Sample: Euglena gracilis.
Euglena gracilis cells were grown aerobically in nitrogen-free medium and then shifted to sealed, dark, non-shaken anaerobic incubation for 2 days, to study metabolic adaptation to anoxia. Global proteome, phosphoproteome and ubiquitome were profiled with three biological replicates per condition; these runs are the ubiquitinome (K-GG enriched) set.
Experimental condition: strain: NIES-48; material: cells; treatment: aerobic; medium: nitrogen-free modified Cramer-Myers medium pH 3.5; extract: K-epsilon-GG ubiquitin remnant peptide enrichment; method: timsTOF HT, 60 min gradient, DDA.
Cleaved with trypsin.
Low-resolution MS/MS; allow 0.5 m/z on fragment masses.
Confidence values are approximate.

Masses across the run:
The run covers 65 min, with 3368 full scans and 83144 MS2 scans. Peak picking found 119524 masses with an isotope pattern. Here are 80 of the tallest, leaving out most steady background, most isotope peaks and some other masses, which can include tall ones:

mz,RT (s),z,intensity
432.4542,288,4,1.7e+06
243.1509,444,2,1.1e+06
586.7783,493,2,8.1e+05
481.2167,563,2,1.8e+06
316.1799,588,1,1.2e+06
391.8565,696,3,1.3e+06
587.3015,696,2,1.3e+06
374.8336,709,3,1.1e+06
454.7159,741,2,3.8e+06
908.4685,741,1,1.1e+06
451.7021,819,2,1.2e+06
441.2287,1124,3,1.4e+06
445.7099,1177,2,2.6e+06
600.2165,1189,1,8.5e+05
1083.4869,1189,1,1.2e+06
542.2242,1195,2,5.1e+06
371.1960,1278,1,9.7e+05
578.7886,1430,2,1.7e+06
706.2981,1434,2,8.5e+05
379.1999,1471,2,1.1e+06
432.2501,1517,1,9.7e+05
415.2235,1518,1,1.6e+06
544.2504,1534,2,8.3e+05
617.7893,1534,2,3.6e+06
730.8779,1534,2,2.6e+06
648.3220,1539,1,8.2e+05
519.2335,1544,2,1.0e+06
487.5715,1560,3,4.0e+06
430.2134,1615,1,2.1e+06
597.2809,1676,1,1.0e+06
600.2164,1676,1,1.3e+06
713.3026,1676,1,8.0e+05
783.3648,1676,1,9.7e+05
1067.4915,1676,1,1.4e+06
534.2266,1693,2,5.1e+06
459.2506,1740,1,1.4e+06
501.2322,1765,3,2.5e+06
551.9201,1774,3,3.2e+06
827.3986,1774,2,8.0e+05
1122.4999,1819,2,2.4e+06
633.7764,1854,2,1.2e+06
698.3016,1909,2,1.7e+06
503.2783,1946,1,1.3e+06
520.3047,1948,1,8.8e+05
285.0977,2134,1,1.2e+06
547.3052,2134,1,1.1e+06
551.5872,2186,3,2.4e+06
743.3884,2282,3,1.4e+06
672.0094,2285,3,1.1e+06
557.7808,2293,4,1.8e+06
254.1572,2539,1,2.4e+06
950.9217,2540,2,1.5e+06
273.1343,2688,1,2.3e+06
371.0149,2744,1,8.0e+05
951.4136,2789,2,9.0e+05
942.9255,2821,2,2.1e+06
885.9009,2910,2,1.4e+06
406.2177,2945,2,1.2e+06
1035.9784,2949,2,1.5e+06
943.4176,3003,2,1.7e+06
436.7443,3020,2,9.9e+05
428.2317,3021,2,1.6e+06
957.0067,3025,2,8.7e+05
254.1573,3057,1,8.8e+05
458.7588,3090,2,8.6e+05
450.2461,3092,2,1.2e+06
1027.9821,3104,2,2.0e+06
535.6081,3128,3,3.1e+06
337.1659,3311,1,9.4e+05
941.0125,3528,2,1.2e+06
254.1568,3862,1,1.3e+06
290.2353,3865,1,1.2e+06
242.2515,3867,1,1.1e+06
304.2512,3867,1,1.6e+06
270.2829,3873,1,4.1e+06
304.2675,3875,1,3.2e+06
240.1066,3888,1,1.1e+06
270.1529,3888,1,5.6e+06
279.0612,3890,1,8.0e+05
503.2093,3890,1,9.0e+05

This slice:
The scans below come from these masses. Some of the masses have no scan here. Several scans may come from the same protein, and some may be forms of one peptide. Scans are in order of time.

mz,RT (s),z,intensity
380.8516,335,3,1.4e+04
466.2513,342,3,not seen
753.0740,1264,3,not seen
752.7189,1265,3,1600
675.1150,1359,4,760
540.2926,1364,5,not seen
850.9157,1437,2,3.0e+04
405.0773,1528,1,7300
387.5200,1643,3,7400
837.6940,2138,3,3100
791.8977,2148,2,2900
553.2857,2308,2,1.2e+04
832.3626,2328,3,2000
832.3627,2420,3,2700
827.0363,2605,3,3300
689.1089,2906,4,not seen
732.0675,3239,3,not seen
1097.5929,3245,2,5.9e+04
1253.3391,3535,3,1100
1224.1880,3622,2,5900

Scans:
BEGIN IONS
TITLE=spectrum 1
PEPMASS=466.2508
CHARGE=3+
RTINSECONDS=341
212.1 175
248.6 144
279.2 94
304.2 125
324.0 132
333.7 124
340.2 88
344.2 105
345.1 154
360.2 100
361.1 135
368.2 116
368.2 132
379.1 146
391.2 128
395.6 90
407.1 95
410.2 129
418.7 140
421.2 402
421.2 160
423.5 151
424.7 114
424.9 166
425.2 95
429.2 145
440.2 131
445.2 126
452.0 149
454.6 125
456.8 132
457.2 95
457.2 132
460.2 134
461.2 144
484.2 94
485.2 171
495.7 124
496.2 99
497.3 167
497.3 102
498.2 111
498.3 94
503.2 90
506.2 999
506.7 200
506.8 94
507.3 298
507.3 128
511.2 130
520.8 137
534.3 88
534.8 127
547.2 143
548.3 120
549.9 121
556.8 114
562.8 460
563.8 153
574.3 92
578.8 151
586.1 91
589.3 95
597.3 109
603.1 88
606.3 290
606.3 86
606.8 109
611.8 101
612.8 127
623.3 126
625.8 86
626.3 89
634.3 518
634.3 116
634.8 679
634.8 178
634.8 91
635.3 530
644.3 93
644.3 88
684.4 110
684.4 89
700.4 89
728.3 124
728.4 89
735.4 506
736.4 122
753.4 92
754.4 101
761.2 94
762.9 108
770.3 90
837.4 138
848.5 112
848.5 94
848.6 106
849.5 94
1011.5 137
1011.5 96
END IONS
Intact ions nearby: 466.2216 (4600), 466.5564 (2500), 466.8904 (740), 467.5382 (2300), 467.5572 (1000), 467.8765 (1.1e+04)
Peak identities: 368.2 -> y6^2 or b5-18; 424.9 -> y7^2; 440.2 -> y3; 497.3 -> y4; 506.2 -> y8^2; 562.8 -> y9^2; 606.3 -> y10^2; 611.8 -> b12^2; 634.3 -> y5; 634.8 -> y11^2; 735.4 -> y6; 736.4 -> y6 isotope; 848.5 -> y7; 1011.5 -> y8
Best candidate: GAGSIYITHGHKR [99%]
From: 60S large subunit ribosomal protein uL2 (A0A7L5NWP8, Euglena gracilis)

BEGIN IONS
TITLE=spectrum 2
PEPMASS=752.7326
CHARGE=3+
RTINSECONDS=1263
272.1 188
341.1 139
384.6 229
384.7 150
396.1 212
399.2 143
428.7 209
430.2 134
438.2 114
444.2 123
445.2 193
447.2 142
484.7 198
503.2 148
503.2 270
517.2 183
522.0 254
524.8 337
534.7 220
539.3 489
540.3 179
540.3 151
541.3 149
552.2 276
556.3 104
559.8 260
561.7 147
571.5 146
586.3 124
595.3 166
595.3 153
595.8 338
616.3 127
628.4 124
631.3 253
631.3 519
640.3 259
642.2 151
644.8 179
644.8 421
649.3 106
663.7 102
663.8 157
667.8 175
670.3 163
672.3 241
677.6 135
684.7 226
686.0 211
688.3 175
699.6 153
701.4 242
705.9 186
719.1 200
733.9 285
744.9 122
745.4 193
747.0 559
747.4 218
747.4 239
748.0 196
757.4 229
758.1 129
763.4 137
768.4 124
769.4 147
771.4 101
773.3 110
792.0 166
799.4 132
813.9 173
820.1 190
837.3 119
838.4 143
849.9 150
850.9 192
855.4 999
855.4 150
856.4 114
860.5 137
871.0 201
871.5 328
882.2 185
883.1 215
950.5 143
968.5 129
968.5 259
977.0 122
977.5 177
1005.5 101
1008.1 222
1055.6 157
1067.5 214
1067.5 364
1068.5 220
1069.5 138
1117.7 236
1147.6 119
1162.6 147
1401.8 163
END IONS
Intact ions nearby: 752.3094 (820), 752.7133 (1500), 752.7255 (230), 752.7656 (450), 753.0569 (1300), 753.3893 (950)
Peak identities: 503.2 -> b10^2; 517.2 -> y5; 539.3 -> b11^2 or b5-17; 556.3 -> b5; 595.8 -> b12^2; 631.3 -> y6; 644.8 -> b13^2; 701.4 -> b14^2; 744.9 -> b15^2; 747.0 -> p-18^3; 768.4 -> y7; 771.4 -> b8; 837.3 -> y8-18; 850.9 -> y17^2; 855.4 -> y8; 950.5 -> y19^2 or y9-18; 968.5 -> y9; 977.5 -> a10; 1005.5 -> b10; 1055.6 -> b21^2; 1067.5 -> y10; 1068.5 -> y10 isotope; 1401.8 -> b14
Best candidate: SRLAKASGAYAIVISHNPDTGK [99%]
From: 60S large subunit ribosomal protein uL2 (A0A7L5NWP8, Euglena gracilis)

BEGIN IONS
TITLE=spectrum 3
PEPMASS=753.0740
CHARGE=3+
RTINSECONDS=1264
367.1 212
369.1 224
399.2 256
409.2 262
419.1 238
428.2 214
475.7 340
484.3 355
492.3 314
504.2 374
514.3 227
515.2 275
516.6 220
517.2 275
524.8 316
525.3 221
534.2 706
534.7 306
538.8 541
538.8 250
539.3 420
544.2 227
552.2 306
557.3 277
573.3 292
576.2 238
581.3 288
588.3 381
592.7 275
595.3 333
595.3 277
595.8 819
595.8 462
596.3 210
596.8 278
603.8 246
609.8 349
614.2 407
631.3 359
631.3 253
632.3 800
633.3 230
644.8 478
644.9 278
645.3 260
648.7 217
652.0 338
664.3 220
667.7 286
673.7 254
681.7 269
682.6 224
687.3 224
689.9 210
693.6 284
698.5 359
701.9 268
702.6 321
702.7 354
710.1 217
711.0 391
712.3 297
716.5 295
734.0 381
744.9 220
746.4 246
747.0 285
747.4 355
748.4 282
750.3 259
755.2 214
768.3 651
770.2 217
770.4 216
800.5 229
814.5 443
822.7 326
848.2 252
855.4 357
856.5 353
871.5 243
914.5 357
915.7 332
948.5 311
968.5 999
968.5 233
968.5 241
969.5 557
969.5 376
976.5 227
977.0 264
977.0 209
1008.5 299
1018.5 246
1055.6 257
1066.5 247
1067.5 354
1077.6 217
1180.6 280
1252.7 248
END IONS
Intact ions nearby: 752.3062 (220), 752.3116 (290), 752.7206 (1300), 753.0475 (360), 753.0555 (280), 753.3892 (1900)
Peak identities: 428.2 -> b4 or y8^2; 517.2 -> y5; 538.8 -> b11^2; 595.8 -> b12^2; 631.3 -> y6; 644.8 -> b13^2; 701.9 -> b14^2; 744.9 -> b15^2; 747.0 -> p-18^3; 750.3 -> y7-18; 768.3 -> y7; 855.4 -> y8; 968.5 -> y9; 977.0 -> b19^2; 1055.6 -> b21^2; 1067.5 -> y10; 1180.6 -> y11
Best candidate: SRLAKASGAYAIVISHNPDTGK via the M+1 peak [90%]
From: 60S large subunit ribosomal protein uL2 (A0A7L5NWP8, Euglena gracilis)

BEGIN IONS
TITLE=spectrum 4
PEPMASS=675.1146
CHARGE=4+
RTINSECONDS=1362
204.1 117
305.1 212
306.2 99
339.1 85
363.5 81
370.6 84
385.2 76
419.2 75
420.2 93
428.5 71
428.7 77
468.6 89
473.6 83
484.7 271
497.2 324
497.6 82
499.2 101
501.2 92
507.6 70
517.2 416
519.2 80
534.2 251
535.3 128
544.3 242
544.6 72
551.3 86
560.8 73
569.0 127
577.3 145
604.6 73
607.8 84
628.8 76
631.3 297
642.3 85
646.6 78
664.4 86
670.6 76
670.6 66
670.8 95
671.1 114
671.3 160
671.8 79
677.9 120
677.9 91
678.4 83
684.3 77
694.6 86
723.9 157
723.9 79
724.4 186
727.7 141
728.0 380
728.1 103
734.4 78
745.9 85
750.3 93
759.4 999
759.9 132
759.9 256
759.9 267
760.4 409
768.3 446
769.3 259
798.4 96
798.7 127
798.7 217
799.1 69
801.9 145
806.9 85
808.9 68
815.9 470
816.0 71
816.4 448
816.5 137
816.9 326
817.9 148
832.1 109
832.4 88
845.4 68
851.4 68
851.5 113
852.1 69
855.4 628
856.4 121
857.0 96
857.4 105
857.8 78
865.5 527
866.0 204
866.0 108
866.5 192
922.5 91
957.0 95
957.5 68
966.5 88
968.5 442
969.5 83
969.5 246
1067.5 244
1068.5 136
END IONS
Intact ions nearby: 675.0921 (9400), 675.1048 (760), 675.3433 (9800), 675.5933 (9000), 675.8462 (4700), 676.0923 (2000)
Against scan 2, the neutral mass is about 441.25 Da heavier. The peaks in common include that scan's y5, y6, y7, y8, y9 and y10. Moved by the same mass, divided by the ion's charge: that scan's b12^2 to 816.4 (b16^2 here), b13^2 to 865.5 (b17^2 here), b14^2 to 922.5 (b18^2 here).
Peak identities: 204.1 -> y2; 305.1 -> y3; 420.2 -> y4; 499.2 -> y5-18 or b9^2; 517.2 -> y5; 631.3 -> y6; 642.3 -> b13^2; 670.6 -> p-18^4; 723.9 -> b14^2 or y21^3; 728.0 -> b21^3; 734.4 -> y14-18^2; 750.3 -> y7-18 or b15-18^2; 759.4 -> b15^2; 768.3 -> y7; 769.3 -> y7 isotope; 798.4 -> b7; 816.4 -> b16^2; 855.4 -> y8; 856.4 -> y8 isotope; 865.5 -> b17^2; 922.5 -> b18^2; 968.5 -> y9; 969.5 -> y9 isotope; 1067.5 -> y10
Best candidate: VADRSRLAKASGAYAIVISHNPDTGK [99%]
From: 60S large subunit ribosomal protein uL2 (A0A7L5NWP8, Euglena gracilis)

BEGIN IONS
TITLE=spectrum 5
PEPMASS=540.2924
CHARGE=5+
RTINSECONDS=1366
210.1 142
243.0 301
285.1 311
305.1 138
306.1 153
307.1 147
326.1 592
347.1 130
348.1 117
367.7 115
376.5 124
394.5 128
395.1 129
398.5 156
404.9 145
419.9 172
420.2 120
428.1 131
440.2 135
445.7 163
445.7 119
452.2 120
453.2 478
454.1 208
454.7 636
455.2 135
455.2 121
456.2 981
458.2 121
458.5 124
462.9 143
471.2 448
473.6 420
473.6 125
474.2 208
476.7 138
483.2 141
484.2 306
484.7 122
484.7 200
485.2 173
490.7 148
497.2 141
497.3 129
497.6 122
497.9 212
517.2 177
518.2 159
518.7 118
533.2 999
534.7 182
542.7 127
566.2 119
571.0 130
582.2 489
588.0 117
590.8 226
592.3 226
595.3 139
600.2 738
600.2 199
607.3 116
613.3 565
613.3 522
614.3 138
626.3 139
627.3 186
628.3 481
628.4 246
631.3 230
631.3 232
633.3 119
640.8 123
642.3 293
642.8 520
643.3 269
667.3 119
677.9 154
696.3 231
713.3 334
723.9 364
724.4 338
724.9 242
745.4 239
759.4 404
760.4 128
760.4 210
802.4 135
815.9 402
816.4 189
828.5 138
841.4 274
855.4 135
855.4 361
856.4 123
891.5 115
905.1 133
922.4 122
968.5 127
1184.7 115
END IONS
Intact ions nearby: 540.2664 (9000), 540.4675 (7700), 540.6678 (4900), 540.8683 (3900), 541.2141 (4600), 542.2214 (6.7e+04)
Same neutral mass as scan 4, at another charge and at about the same time. The peaks in common include scan 4's b15^2, y3, y4, y5, y6, y8 and y9.
Peak identities: 305.1 -> y3; 420.2 -> y4; 517.2 -> y5; 631.3 -> y6; 642.8 -> b13^2; 724.4 -> b14^2; 759.4 -> b15^2; 855.4 -> y8; 856.4 -> y8 isotope; 968.5 -> y9
Best candidate: VADRSRLAKASGAYAIVISHNPDTGK [90%]
From: 60S large subunit ribosomal protein uL2 (A0A7L5NWP8, Euglena gracilis)

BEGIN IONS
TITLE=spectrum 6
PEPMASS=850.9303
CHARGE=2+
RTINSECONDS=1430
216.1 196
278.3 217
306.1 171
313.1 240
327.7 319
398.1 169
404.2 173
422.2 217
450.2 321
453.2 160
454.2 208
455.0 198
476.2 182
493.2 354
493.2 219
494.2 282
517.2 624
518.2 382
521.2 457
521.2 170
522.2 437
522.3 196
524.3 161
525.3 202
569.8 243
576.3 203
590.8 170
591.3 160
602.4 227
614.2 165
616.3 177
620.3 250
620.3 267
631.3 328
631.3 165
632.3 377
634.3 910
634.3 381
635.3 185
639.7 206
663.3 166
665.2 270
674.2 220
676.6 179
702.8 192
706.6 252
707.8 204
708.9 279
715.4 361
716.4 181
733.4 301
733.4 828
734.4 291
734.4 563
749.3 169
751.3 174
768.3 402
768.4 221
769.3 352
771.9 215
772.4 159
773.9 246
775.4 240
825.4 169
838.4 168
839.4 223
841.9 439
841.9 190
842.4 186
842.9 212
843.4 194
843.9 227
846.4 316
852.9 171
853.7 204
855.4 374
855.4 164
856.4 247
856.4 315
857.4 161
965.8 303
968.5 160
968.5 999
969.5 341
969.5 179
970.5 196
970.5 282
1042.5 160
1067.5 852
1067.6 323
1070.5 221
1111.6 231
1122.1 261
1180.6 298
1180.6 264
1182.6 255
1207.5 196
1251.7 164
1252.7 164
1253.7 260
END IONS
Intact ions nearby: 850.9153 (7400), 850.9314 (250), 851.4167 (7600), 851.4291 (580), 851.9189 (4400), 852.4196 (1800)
Against scan 2, this peptide measures about 555.33 Da lighter. Recurring here: that scan's y5, y6, y7, y8, y9 and y10. Shifted by that mass: scan 2's b8 to 216.1 (b3 here), b10 to 450.2 (b5 here), b14 to 846.4 (b9 here).
Peak identities: 216.1 -> b3; 422.2 -> a5; 450.2 -> b5; 493.2 -> a6; 517.2 -> y5; 521.2 -> b6; 590.8 -> y11^2; 614.2 -> y6-17; 616.3 -> b7-18; 631.3 -> y6; 634.3 -> b7; 715.4 -> b8-18; 716.4 -> b8-18 isotope; 733.4 -> b8; 734.4 -> b8 isotope; 751.3 -> y7-17; 768.3 -> y7; 771.9 -> y15^2; 838.4 -> y8-17; 841.9 -> p-18^2; 846.4 -> b9; 855.4 -> y8; 968.5 -> y9; 969.5 -> y9 isotope; 1067.5 -> y10; 1070.5 -> b11; 1180.6 -> y11; 1251.7 -> y12
Best candidate: ASGAYAIVISHNPDTGK [99%]
From: 60S large subunit ribosomal protein uL2 (A0A7L5NWP8, Euglena gracilis)

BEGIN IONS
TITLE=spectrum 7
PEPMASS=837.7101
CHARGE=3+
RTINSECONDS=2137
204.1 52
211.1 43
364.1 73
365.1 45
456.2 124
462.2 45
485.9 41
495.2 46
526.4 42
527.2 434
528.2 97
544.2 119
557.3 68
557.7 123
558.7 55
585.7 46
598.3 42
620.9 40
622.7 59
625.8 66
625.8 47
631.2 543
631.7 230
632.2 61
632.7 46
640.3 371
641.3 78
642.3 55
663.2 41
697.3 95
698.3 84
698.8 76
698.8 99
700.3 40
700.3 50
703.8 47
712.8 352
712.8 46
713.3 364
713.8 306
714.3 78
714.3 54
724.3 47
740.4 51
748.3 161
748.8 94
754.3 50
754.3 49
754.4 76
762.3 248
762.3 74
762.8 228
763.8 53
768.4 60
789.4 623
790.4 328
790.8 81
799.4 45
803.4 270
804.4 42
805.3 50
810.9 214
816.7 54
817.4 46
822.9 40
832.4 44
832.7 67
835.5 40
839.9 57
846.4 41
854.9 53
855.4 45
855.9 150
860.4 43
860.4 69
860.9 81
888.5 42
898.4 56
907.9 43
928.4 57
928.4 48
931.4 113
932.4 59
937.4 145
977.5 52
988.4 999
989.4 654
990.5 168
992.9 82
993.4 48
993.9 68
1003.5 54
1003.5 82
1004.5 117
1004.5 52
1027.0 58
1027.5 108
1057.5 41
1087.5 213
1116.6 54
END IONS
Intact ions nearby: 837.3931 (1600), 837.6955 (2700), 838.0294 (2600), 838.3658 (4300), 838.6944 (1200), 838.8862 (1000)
Peak identities: 204.1 -> y2; 364.1 -> y3; 527.2 -> y4; 528.2 -> y4 isotope; 544.2 -> y9^2; 557.7 -> b10^2; 598.3 -> b5; 625.8 -> y10^2; 631.2 -> b11^2; 640.3 -> y5; 641.3 -> y5 isotope; 697.3 -> b6; 713.3 -> b12^2; 762.3 -> b13^2; 768.4 -> b7; 790.8 -> b14^2; 803.4 -> y6; 804.4 -> y6 isotope; 854.9 -> b15^2; 907.9 -> y15^2; 928.4 -> b8; 931.4 -> y7; 932.4 -> y7 isotope; 988.4 -> y8; 989.4 -> y8 isotope; 992.9 -> b17^2; 1057.5 -> b9; 1087.5 -> y9
Best candidate: VTHLM(+15.99)VAC(+57.02)EGM(+15.99)YVGQYIYC(+57.02)GK [99%]
From: 60S large subunit ribosomal protein uL2 (A0A7L5NWP8, Euglena gracilis)

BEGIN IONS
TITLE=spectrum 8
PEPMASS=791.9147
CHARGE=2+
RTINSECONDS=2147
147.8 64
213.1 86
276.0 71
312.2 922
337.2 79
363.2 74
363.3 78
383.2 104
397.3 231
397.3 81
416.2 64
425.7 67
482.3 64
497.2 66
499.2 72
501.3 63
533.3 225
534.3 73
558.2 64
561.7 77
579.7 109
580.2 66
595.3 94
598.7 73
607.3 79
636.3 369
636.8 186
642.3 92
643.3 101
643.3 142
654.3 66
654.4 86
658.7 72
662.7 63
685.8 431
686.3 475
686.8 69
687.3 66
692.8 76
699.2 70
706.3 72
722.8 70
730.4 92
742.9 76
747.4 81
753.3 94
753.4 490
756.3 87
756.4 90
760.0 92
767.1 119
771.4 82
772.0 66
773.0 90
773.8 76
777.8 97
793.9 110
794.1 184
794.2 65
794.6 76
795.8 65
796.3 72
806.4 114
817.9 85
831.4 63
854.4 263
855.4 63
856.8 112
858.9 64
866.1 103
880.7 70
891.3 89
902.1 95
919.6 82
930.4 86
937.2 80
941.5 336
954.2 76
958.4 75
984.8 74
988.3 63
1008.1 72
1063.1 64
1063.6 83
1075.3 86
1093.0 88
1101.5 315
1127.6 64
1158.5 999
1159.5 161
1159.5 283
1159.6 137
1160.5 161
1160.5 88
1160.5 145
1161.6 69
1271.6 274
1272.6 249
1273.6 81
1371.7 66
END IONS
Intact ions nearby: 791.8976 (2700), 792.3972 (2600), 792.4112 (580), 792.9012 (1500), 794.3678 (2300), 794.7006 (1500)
Peak identities: 213.1 -> b2; 276.0 -> y2; 312.2 -> b3; 363.3 -> y3; 397.3 -> a4; 482.3 -> b5; 533.3 -> y5; 534.3 -> y5 isotope; 579.7 -> y11^2; 636.3 -> y12^2; 642.3 -> b6; 686.3 -> y13^2; 753.4 -> y7; 854.4 -> y8; 855.4 -> y8 isotope; 941.5 -> y9; 1101.5 -> y10; 1158.5 -> y11; 1159.5 -> y11 isotope; 1271.6 -> y12; 1272.6 -> y12 isotope
Best candidate: VLVIGC(+57.02)STGYGLSTR [99%]
From: Trans-2-enoyl-CoA reductase (TER, Q5EU90, Euglena gracilis)

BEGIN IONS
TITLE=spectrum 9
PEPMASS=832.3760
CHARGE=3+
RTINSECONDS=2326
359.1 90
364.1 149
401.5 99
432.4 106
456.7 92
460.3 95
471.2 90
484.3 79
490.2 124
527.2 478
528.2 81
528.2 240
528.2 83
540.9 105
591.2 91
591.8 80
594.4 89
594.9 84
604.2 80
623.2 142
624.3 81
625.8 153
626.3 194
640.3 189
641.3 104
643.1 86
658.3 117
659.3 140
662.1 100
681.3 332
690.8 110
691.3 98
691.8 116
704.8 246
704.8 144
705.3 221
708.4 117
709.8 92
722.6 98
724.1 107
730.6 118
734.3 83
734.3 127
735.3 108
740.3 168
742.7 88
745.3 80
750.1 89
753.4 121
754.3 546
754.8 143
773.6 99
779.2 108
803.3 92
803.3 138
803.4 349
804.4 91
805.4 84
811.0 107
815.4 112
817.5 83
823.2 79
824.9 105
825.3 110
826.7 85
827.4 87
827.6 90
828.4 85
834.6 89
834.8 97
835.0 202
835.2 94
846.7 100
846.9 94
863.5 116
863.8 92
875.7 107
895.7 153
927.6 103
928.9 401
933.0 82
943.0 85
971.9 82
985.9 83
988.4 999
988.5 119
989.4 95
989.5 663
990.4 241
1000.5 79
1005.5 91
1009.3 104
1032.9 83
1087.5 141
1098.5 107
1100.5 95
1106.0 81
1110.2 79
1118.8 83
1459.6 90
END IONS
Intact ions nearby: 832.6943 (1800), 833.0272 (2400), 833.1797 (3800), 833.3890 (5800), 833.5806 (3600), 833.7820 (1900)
Against scan 7, the neutral mass is about 16.00 Da lighter. Recurring here: scan 7's y3, y4, y5, y6, y8 and y9. Moved by the same mass, divided by the ion's charge: scan 7's b6 to 681.3, b13^2 to 754.3, b15^2 to 846.9.
Peak identities: 364.1 -> y3; 456.7 -> b8^2; 527.2 -> y4; 528.2 -> y4 isotope; 623.2 -> b11^2 or y5-17; 626.3 -> y10^2; 640.3 -> y5; 641.3 -> y5 isotope; 681.3 -> b6; 704.8 -> b12^2; 734.3 -> b7-18; 745.3 -> b13-18^2; 754.3 -> b13^2; 803.4 -> y6; 804.4 -> y6 isotope; 826.7 -> p-18^3; 846.9 -> b15^2; 928.9 -> b16^2; 988.4 -> y8; 1087.5 -> y9; 1098.5 -> b10
Best candidate: VTHLMVAC(+57.02)EGM(+15.99)YVGQYIYC(+57.02)GK [98%]
From: 60S large subunit ribosomal protein uL2 (A0A7L5NWP8, Euglena gracilis)

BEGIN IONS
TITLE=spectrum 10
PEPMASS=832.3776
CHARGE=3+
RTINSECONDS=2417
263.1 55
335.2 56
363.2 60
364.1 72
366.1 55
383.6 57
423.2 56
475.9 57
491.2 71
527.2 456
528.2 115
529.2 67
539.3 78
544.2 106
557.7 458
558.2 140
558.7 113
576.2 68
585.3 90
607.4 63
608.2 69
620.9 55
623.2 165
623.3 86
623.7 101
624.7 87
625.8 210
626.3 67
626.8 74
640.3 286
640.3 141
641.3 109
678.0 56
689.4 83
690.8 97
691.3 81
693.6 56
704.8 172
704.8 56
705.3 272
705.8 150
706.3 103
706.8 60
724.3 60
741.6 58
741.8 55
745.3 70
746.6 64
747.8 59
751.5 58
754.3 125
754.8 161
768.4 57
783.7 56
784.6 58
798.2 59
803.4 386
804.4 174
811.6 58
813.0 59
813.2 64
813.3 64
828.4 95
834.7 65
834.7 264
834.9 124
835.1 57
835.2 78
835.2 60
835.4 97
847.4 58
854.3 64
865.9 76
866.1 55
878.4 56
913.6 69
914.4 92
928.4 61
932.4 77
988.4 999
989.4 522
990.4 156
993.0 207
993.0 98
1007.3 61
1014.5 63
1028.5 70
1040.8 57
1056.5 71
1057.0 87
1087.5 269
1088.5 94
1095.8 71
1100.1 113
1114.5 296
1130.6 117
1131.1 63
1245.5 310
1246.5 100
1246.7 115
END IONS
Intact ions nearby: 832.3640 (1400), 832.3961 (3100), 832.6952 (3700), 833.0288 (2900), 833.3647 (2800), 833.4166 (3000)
Same precursor as scan 9, but 2 min later. A modification may sit on another residue here, which would move the fragments between the two sites. Recurring here: scan 9's b13^2, y3, y4, y5, y6, y8, y9 and y10^2.
Peak identities: 364.1 -> y3; 527.2 -> y4; 528.2 -> y4 isotope; 544.2 -> y9^2; 557.7 -> b10^2; 623.7 -> b11^2; 625.8 -> y10^2; 640.3 -> y5; 691.3 -> y11^2; 705.3 -> b12^2; 754.8 -> b13^2; 768.4 -> b7; 803.4 -> y6; 804.4 -> y6 isotope; 914.4 -> y7-17; 988.4 -> y8; 989.4 -> y8 isotope; 1087.5 -> y9; 1088.5 -> y9 isotope; 1114.5 -> b10; 1245.5 -> b11; 1246.5 -> b11 isotope
Best candidate: VTHLM(+15.99)VAC(+57.02)EGMYVGQYIYC(+57.02)GK [99%]
From: 60S large subunit ribosomal protein uL2 (A0A7L5NWP8, Euglena gracilis)

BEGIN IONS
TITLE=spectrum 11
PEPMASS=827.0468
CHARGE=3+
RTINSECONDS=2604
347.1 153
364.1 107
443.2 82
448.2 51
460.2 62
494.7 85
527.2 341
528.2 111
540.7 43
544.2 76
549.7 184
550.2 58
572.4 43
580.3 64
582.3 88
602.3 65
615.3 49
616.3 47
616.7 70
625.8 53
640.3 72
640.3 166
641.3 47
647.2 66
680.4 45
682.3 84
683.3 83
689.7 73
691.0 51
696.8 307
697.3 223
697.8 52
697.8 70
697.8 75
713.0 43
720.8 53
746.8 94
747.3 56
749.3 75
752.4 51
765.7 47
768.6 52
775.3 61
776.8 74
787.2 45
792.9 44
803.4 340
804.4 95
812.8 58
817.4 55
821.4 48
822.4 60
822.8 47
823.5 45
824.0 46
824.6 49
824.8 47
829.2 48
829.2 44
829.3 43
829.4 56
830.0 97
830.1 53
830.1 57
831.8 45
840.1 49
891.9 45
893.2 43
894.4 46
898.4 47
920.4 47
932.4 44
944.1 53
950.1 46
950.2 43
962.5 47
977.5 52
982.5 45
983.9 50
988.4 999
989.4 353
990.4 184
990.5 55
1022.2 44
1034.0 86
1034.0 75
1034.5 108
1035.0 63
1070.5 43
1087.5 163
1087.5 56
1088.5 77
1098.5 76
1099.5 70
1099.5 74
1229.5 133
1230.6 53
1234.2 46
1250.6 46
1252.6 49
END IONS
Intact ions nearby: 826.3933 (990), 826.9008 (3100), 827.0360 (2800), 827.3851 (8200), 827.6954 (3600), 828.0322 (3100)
Relative to scan 9, the neutral mass is about 15.99 Da lighter. Shared peaks include scan 9's b10, y3, y4, y5, y6, y8, y9 and y10^2. Moved by the same mass, divided by the ion's charge: that scan's b12^2 to 696.8, b13^2 to 746.8.
Peak identities: 347.1 -> y3-17; 364.1 -> y3; 494.7 -> y8^2; 527.2 -> y4; 528.2 -> y4 isotope; 549.7 -> b10^2; 582.3 -> b5; 615.3 -> b11^2; 625.8 -> y10^2; 640.3 -> y5; 641.3 -> y5 isotope; 696.8 -> b12^2; 746.8 -> b13^2; 752.4 -> b7; 803.4 -> y6; 804.4 -> y6 isotope; 830.0 -> b15-18^2; 894.4 -> b8-18; 920.4 -> b16^2; 988.4 -> y8; 989.4 -> y8 isotope; 1087.5 -> y9; 1098.5 -> b10; 1229.5 -> b11; 1230.6 -> b11 isotope; 1250.6 -> y10
Best candidate: VTHLMVAC(+57.02)EGMYVGQYIYC(+57.02)GK [99%]
From: 60S large subunit ribosomal protein uL2 (A0A7L5NWP8, Euglena gracilis)

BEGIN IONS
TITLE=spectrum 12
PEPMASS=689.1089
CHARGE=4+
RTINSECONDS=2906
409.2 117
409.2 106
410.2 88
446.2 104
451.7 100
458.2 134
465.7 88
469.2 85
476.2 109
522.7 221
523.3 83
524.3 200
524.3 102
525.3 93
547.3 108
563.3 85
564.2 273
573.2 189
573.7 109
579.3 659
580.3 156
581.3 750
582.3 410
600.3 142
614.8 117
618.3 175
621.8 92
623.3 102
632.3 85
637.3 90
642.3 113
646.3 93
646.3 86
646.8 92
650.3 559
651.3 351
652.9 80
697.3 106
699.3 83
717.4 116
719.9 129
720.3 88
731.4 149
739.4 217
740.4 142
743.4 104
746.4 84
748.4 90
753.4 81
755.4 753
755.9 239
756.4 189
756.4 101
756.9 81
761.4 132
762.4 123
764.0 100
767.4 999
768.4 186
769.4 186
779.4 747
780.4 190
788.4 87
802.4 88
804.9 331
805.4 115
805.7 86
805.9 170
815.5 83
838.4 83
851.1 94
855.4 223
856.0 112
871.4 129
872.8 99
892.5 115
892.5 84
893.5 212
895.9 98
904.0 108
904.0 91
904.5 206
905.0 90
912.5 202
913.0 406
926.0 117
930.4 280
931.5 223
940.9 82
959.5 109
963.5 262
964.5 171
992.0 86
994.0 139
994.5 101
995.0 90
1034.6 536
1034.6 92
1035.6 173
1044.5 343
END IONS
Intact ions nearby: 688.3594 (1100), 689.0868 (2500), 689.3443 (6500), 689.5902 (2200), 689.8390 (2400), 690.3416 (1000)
Peak identities: 409.2 -> y3; 524.3 -> b6; 563.3 -> b7-18; 579.3 -> y5; 580.3 -> y5 isotope; 581.3 -> b7; 632.3 -> y6-18; 650.3 -> y6; 755.4 -> y14^2; 767.4 -> b8; 768.4 -> b8 isotope; 779.4 -> y7; 780.4 -> y7 isotope; 804.9 -> y15^2; 855.4 -> y16^2; 892.5 -> y8; 895.9 -> b17^2; 913.0 -> y17^2; 930.4 -> b9; 963.5 -> y9; 964.5 -> y9 isotope; 994.0 -> y18^2; 1034.6 -> y10; 1044.5 -> b10
Best candidate: GRPAAAGWYNTVAFEKAALEAGLYAR [99%]
From: Trans-2-enoyl-CoA reductase (TER, Q5EU90, Euglena gracilis)

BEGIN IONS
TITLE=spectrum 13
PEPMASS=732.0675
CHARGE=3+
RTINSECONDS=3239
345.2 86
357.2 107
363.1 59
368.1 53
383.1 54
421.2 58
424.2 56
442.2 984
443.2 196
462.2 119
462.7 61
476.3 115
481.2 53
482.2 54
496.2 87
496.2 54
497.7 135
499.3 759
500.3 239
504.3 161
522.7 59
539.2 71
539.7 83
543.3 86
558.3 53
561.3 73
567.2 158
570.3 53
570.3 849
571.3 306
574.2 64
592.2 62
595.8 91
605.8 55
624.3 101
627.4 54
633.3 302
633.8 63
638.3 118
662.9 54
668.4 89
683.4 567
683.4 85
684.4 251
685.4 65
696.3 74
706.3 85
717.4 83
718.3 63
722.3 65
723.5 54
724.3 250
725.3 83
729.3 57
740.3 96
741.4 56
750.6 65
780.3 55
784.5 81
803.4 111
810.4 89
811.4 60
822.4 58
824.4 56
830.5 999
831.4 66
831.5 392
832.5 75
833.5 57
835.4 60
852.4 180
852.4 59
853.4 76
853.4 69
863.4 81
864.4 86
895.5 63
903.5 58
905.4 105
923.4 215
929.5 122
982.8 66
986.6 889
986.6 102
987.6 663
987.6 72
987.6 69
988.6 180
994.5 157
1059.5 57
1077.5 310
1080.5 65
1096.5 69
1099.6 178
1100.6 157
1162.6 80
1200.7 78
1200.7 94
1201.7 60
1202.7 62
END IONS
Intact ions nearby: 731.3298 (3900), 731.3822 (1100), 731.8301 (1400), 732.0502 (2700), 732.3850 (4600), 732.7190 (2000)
Peak identities: 345.2 -> y3; 357.2 -> b4; 424.2 -> y4-18; 442.2 -> y4; 443.2 -> y4 isotope; 476.3 -> a5; 481.2 -> y5-18; 482.2 -> y5-17; 499.3 -> y5; 500.3 -> y5 isotope; 504.3 -> b5; 543.3 -> b6-18; 561.3 -> b6; 570.3 -> y6; 571.3 -> y6 isotope; 595.8 -> b12-18^2; 624.3 -> b13-18^2; 633.3 -> b13^2; 683.4 -> y7; 706.3 -> b7-18; 724.3 -> b7; 725.3 -> b7 isotope; 830.5 -> y8; 831.4 -> y8 isotope; 835.4 -> b8-17; 852.4 -> b8; 905.4 -> b9-18; 923.4 -> b9; 929.5 -> y9; 986.6 -> y10; 994.5 -> b10; 1077.5 -> b11-18; 1099.6 -> y11; 1100.6 -> y11 isotope; 1200.7 -> y12; 1201.7 -> y12 isotope
Best candidate: ITAAFGYQAATLGVFLAGPPTK [99%]
From: Trans-2-enoyl-CoA reductase (TER, Q5EU90, Euglena gracilis)

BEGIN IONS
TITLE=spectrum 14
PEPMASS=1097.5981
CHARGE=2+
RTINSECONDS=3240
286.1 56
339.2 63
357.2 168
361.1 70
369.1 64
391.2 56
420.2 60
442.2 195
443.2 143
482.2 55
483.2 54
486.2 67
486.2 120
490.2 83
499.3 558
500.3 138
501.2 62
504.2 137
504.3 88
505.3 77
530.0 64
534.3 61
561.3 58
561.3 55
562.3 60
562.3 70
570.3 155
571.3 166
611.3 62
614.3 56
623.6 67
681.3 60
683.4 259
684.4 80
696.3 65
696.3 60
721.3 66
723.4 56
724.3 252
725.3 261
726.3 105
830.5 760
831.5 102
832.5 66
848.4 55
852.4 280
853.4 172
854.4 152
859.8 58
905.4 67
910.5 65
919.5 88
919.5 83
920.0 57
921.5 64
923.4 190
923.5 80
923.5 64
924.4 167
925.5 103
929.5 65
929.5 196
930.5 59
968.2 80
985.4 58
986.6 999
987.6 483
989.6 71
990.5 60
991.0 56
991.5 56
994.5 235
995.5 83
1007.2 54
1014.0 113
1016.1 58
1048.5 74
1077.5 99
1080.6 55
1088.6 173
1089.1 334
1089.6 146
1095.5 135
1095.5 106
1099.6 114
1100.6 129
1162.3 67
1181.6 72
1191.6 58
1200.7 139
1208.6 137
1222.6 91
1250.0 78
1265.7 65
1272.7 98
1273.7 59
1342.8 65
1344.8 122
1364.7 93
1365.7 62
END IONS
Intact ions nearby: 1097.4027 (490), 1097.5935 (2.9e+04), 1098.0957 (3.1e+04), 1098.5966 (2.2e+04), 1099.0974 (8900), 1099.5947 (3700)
The same neutral mass as scan 13, at another charge and at about the same time. The peaks in common include that scan's y5, y6, y7, y8, y9, y10, y11 and y12.
Peak identities: 286.1 -> b3; 339.2 -> b4-18; 357.2 -> b4; 442.2 -> y4; 482.2 -> y5-17; 486.2 -> b5-18; 499.3 -> y5; 500.3 -> y5 isotope; 504.2 -> b5; 561.3 -> b6; 570.3 -> y6; 683.4 -> y7; 684.4 -> y7 isotope; 696.3 -> a7; 724.3 -> b7; 830.5 -> y8; 831.5 -> y8 isotope; 852.4 -> b8; 853.4 -> b8 isotope; 905.4 -> b9-18; 919.5 -> y18^2; 923.4 -> b9; 929.5 -> y9; 930.5 -> y9 isotope; 986.6 -> y10; 987.6 -> y10 isotope; 994.5 -> b10; 995.5 -> b10 isotope; 1077.5 -> b11-18; 1088.6 -> p-18^2; 1095.5 -> b11; 1099.6 -> y11; 1191.6 -> b12-17; 1200.7 -> y12; 1208.6 -> b12; 1265.7 -> b13; 1342.8 -> y14; 1364.7 -> b14; 1365.7 -> b14 isotope
Best candidate: ITAAFGYQAATLGVFLAGPPTK [99%]
From: Trans-2-enoyl-CoA reductase (TER, Q5EU90, Euglena gracilis)

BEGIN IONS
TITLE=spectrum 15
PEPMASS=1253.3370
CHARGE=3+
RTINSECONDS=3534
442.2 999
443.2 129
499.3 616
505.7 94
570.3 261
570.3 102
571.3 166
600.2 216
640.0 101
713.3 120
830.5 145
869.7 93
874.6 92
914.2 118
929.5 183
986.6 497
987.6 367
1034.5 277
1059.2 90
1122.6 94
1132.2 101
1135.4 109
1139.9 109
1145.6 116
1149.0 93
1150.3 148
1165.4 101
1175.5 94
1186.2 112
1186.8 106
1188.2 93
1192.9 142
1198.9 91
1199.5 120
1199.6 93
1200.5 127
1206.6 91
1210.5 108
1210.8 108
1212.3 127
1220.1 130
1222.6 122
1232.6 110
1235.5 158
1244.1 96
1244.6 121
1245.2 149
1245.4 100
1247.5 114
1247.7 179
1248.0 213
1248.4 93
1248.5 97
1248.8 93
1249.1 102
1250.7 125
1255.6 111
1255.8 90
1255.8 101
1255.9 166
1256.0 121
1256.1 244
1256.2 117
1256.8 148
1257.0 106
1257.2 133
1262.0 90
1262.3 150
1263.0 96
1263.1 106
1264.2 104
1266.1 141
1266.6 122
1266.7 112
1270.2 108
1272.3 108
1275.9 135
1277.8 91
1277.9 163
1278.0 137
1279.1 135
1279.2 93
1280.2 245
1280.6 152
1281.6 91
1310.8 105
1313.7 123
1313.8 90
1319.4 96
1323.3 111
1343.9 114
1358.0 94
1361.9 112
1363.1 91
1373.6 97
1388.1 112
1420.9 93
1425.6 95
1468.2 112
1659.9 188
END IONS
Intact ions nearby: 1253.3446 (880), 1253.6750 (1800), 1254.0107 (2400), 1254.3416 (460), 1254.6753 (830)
Relative to scan 14, the neutral mass is about 1563.81 Da heavier. Shared peaks include scan 14's y4, y5, y6, y9 and y10.
Peak identities: 442.2 -> y4; 443.2 -> y4 isotope; 499.3 -> y5; 570.3 -> y6; 830.5 -> y8 or b8; 929.5 -> y9; 986.6 -> y10; 987.6 -> y10 isotope; 1034.5 -> b20^2; 1244.1 -> b24^2; 1247.5 -> p-18^3; 1659.9 -> b16-18
Best candidate: VLVIGC(+57.02)STGYGLSTRITAAFGYQAATLGVFLAGPPTK [90%]
From: Trans-2-enoyl-CoA reductase (TER, Q5EU90, Euglena gracilis)

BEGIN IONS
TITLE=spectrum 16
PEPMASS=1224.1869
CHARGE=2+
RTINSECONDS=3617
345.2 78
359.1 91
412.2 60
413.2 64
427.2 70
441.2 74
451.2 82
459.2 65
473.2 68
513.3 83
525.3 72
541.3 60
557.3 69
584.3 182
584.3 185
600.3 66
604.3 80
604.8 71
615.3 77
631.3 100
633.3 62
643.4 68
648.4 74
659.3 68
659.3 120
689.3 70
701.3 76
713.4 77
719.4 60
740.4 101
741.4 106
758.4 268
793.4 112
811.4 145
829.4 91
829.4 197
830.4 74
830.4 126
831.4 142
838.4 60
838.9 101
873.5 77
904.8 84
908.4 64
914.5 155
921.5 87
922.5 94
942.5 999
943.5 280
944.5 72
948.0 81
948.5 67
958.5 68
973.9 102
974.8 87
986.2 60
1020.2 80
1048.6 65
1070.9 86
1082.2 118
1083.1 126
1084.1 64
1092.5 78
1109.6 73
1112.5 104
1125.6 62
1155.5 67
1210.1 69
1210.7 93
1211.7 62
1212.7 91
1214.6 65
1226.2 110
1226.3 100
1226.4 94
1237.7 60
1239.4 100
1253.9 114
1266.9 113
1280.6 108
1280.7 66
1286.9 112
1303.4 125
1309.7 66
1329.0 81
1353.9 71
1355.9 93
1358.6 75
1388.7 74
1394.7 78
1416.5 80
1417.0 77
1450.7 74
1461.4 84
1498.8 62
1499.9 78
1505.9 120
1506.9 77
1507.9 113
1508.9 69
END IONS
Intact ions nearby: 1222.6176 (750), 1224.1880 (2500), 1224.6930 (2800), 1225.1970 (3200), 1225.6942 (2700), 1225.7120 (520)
Peak identities: 451.2 -> y3; 513.3 -> b5; 584.3 -> b6; 643.4 -> a7; 740.4 -> b8-18; 741.4 -> b8-17; 758.4 -> b8; 811.4 -> b9-18; 829.4 -> b9; 830.4 -> b9 isotope; 914.5 -> a10; 942.5 -> b10; 943.5 -> b10 isotope; 1210.7 -> y9; 1211.7 -> y9 isotope; 1237.7 -> b13; 1309.7 -> y10; 1505.9 -> y12; 1506.9 -> y12 isotope
Best candidate: ALVTQASSAIPVVPLYIC(+57.02)LLYR [90%]
From: Trans-2-enoyl-CoA reductase (TER, Q5EU90, Euglena gracilis)

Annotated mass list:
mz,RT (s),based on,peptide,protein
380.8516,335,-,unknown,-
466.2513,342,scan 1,GAGSIYITHGHKR,60S large subunit ribosomal protein uL2 (A0A7L5NWP8)
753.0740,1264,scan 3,SRLAKASGAYAIVISHNPDTGK via the M+1 peak,60S large subunit ribosomal protein uL2 (A0A7L5NWP8)
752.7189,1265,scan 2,SRLAKASGAYAIVISHNPDTGK,60S large subunit ribosomal protein uL2 (A0A7L5NWP8)
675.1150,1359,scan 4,VADRSRLAKASGAYAIVISHNPDTGK,60S large subunit ribosomal protein uL2 (A0A7L5NWP8)
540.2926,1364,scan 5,VADRSRLAKASGAYAIVISHNPDTGK,60S large subunit ribosomal protein uL2 (A0A7L5NWP8)
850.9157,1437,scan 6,ASGAYAIVISHNPDTGK,60S large subunit ribosomal protein uL2 (A0A7L5NWP8)
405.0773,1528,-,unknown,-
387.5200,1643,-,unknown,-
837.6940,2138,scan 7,VTHLM(+15.99)VAC(+57.02)EGM(+15.99)YVGQYIYC(+57.02)GK,60S large subunit ribosomal protein uL2 (A0A7L5NWP8)
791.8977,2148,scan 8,VLVIGC(+57.02)STGYGLSTR,TER
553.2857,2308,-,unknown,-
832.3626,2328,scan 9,VTHLMVAC(+57.02)EGM(+15.99)YVGQYIYC(+57.02)GK,60S large subunit ribosomal protein uL2 (A0A7L5NWP8)
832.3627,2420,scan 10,VTHLM(+15.99)VAC(+57.02)EGMYVGQYIYC(+57.02)GK,60S large subunit ribosomal protein uL2 (A0A7L5NWP8)
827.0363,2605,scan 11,VTHLMVAC(+57.02)EGMYVGQYIYC(+57.02)GK,60S large subunit ribosomal protein uL2 (A0A7L5NWP8)
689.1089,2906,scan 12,GRPAAAGWYNTVAFEKAALEAGLYAR,TER
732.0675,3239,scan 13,ITAAFGYQAATLGVFLAGPPTK,TER
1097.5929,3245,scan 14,ITAAFGYQAATLGVFLAGPPTK,TER
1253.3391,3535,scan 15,VLVIGC(+57.02)STGYGLSTRITAAFGYQAATLGVFLAGPPTK,TER
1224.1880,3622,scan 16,ALVTQASSAIPVVPLYIC(+57.02)LLYR,TER

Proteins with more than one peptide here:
- Scans 1, 2, 3, 4, 5, 6, 7, 9, 10 and 11: 5 peptides of 60S large subunit ribosomal protein uL2 (A0A7L5NWP8, Euglena gracilis). These scans cover residues 11-23, 72-92 and 120-145 of its 264 residues.
- Scans 8, 12, 13, 14, 15 and 16: 5 peptides of Trans-2-enoyl-CoA reductase (TER, Q5EU90, Euglena gracilis). These scans cover residues 186-248 and 411-432 of its 539 residues.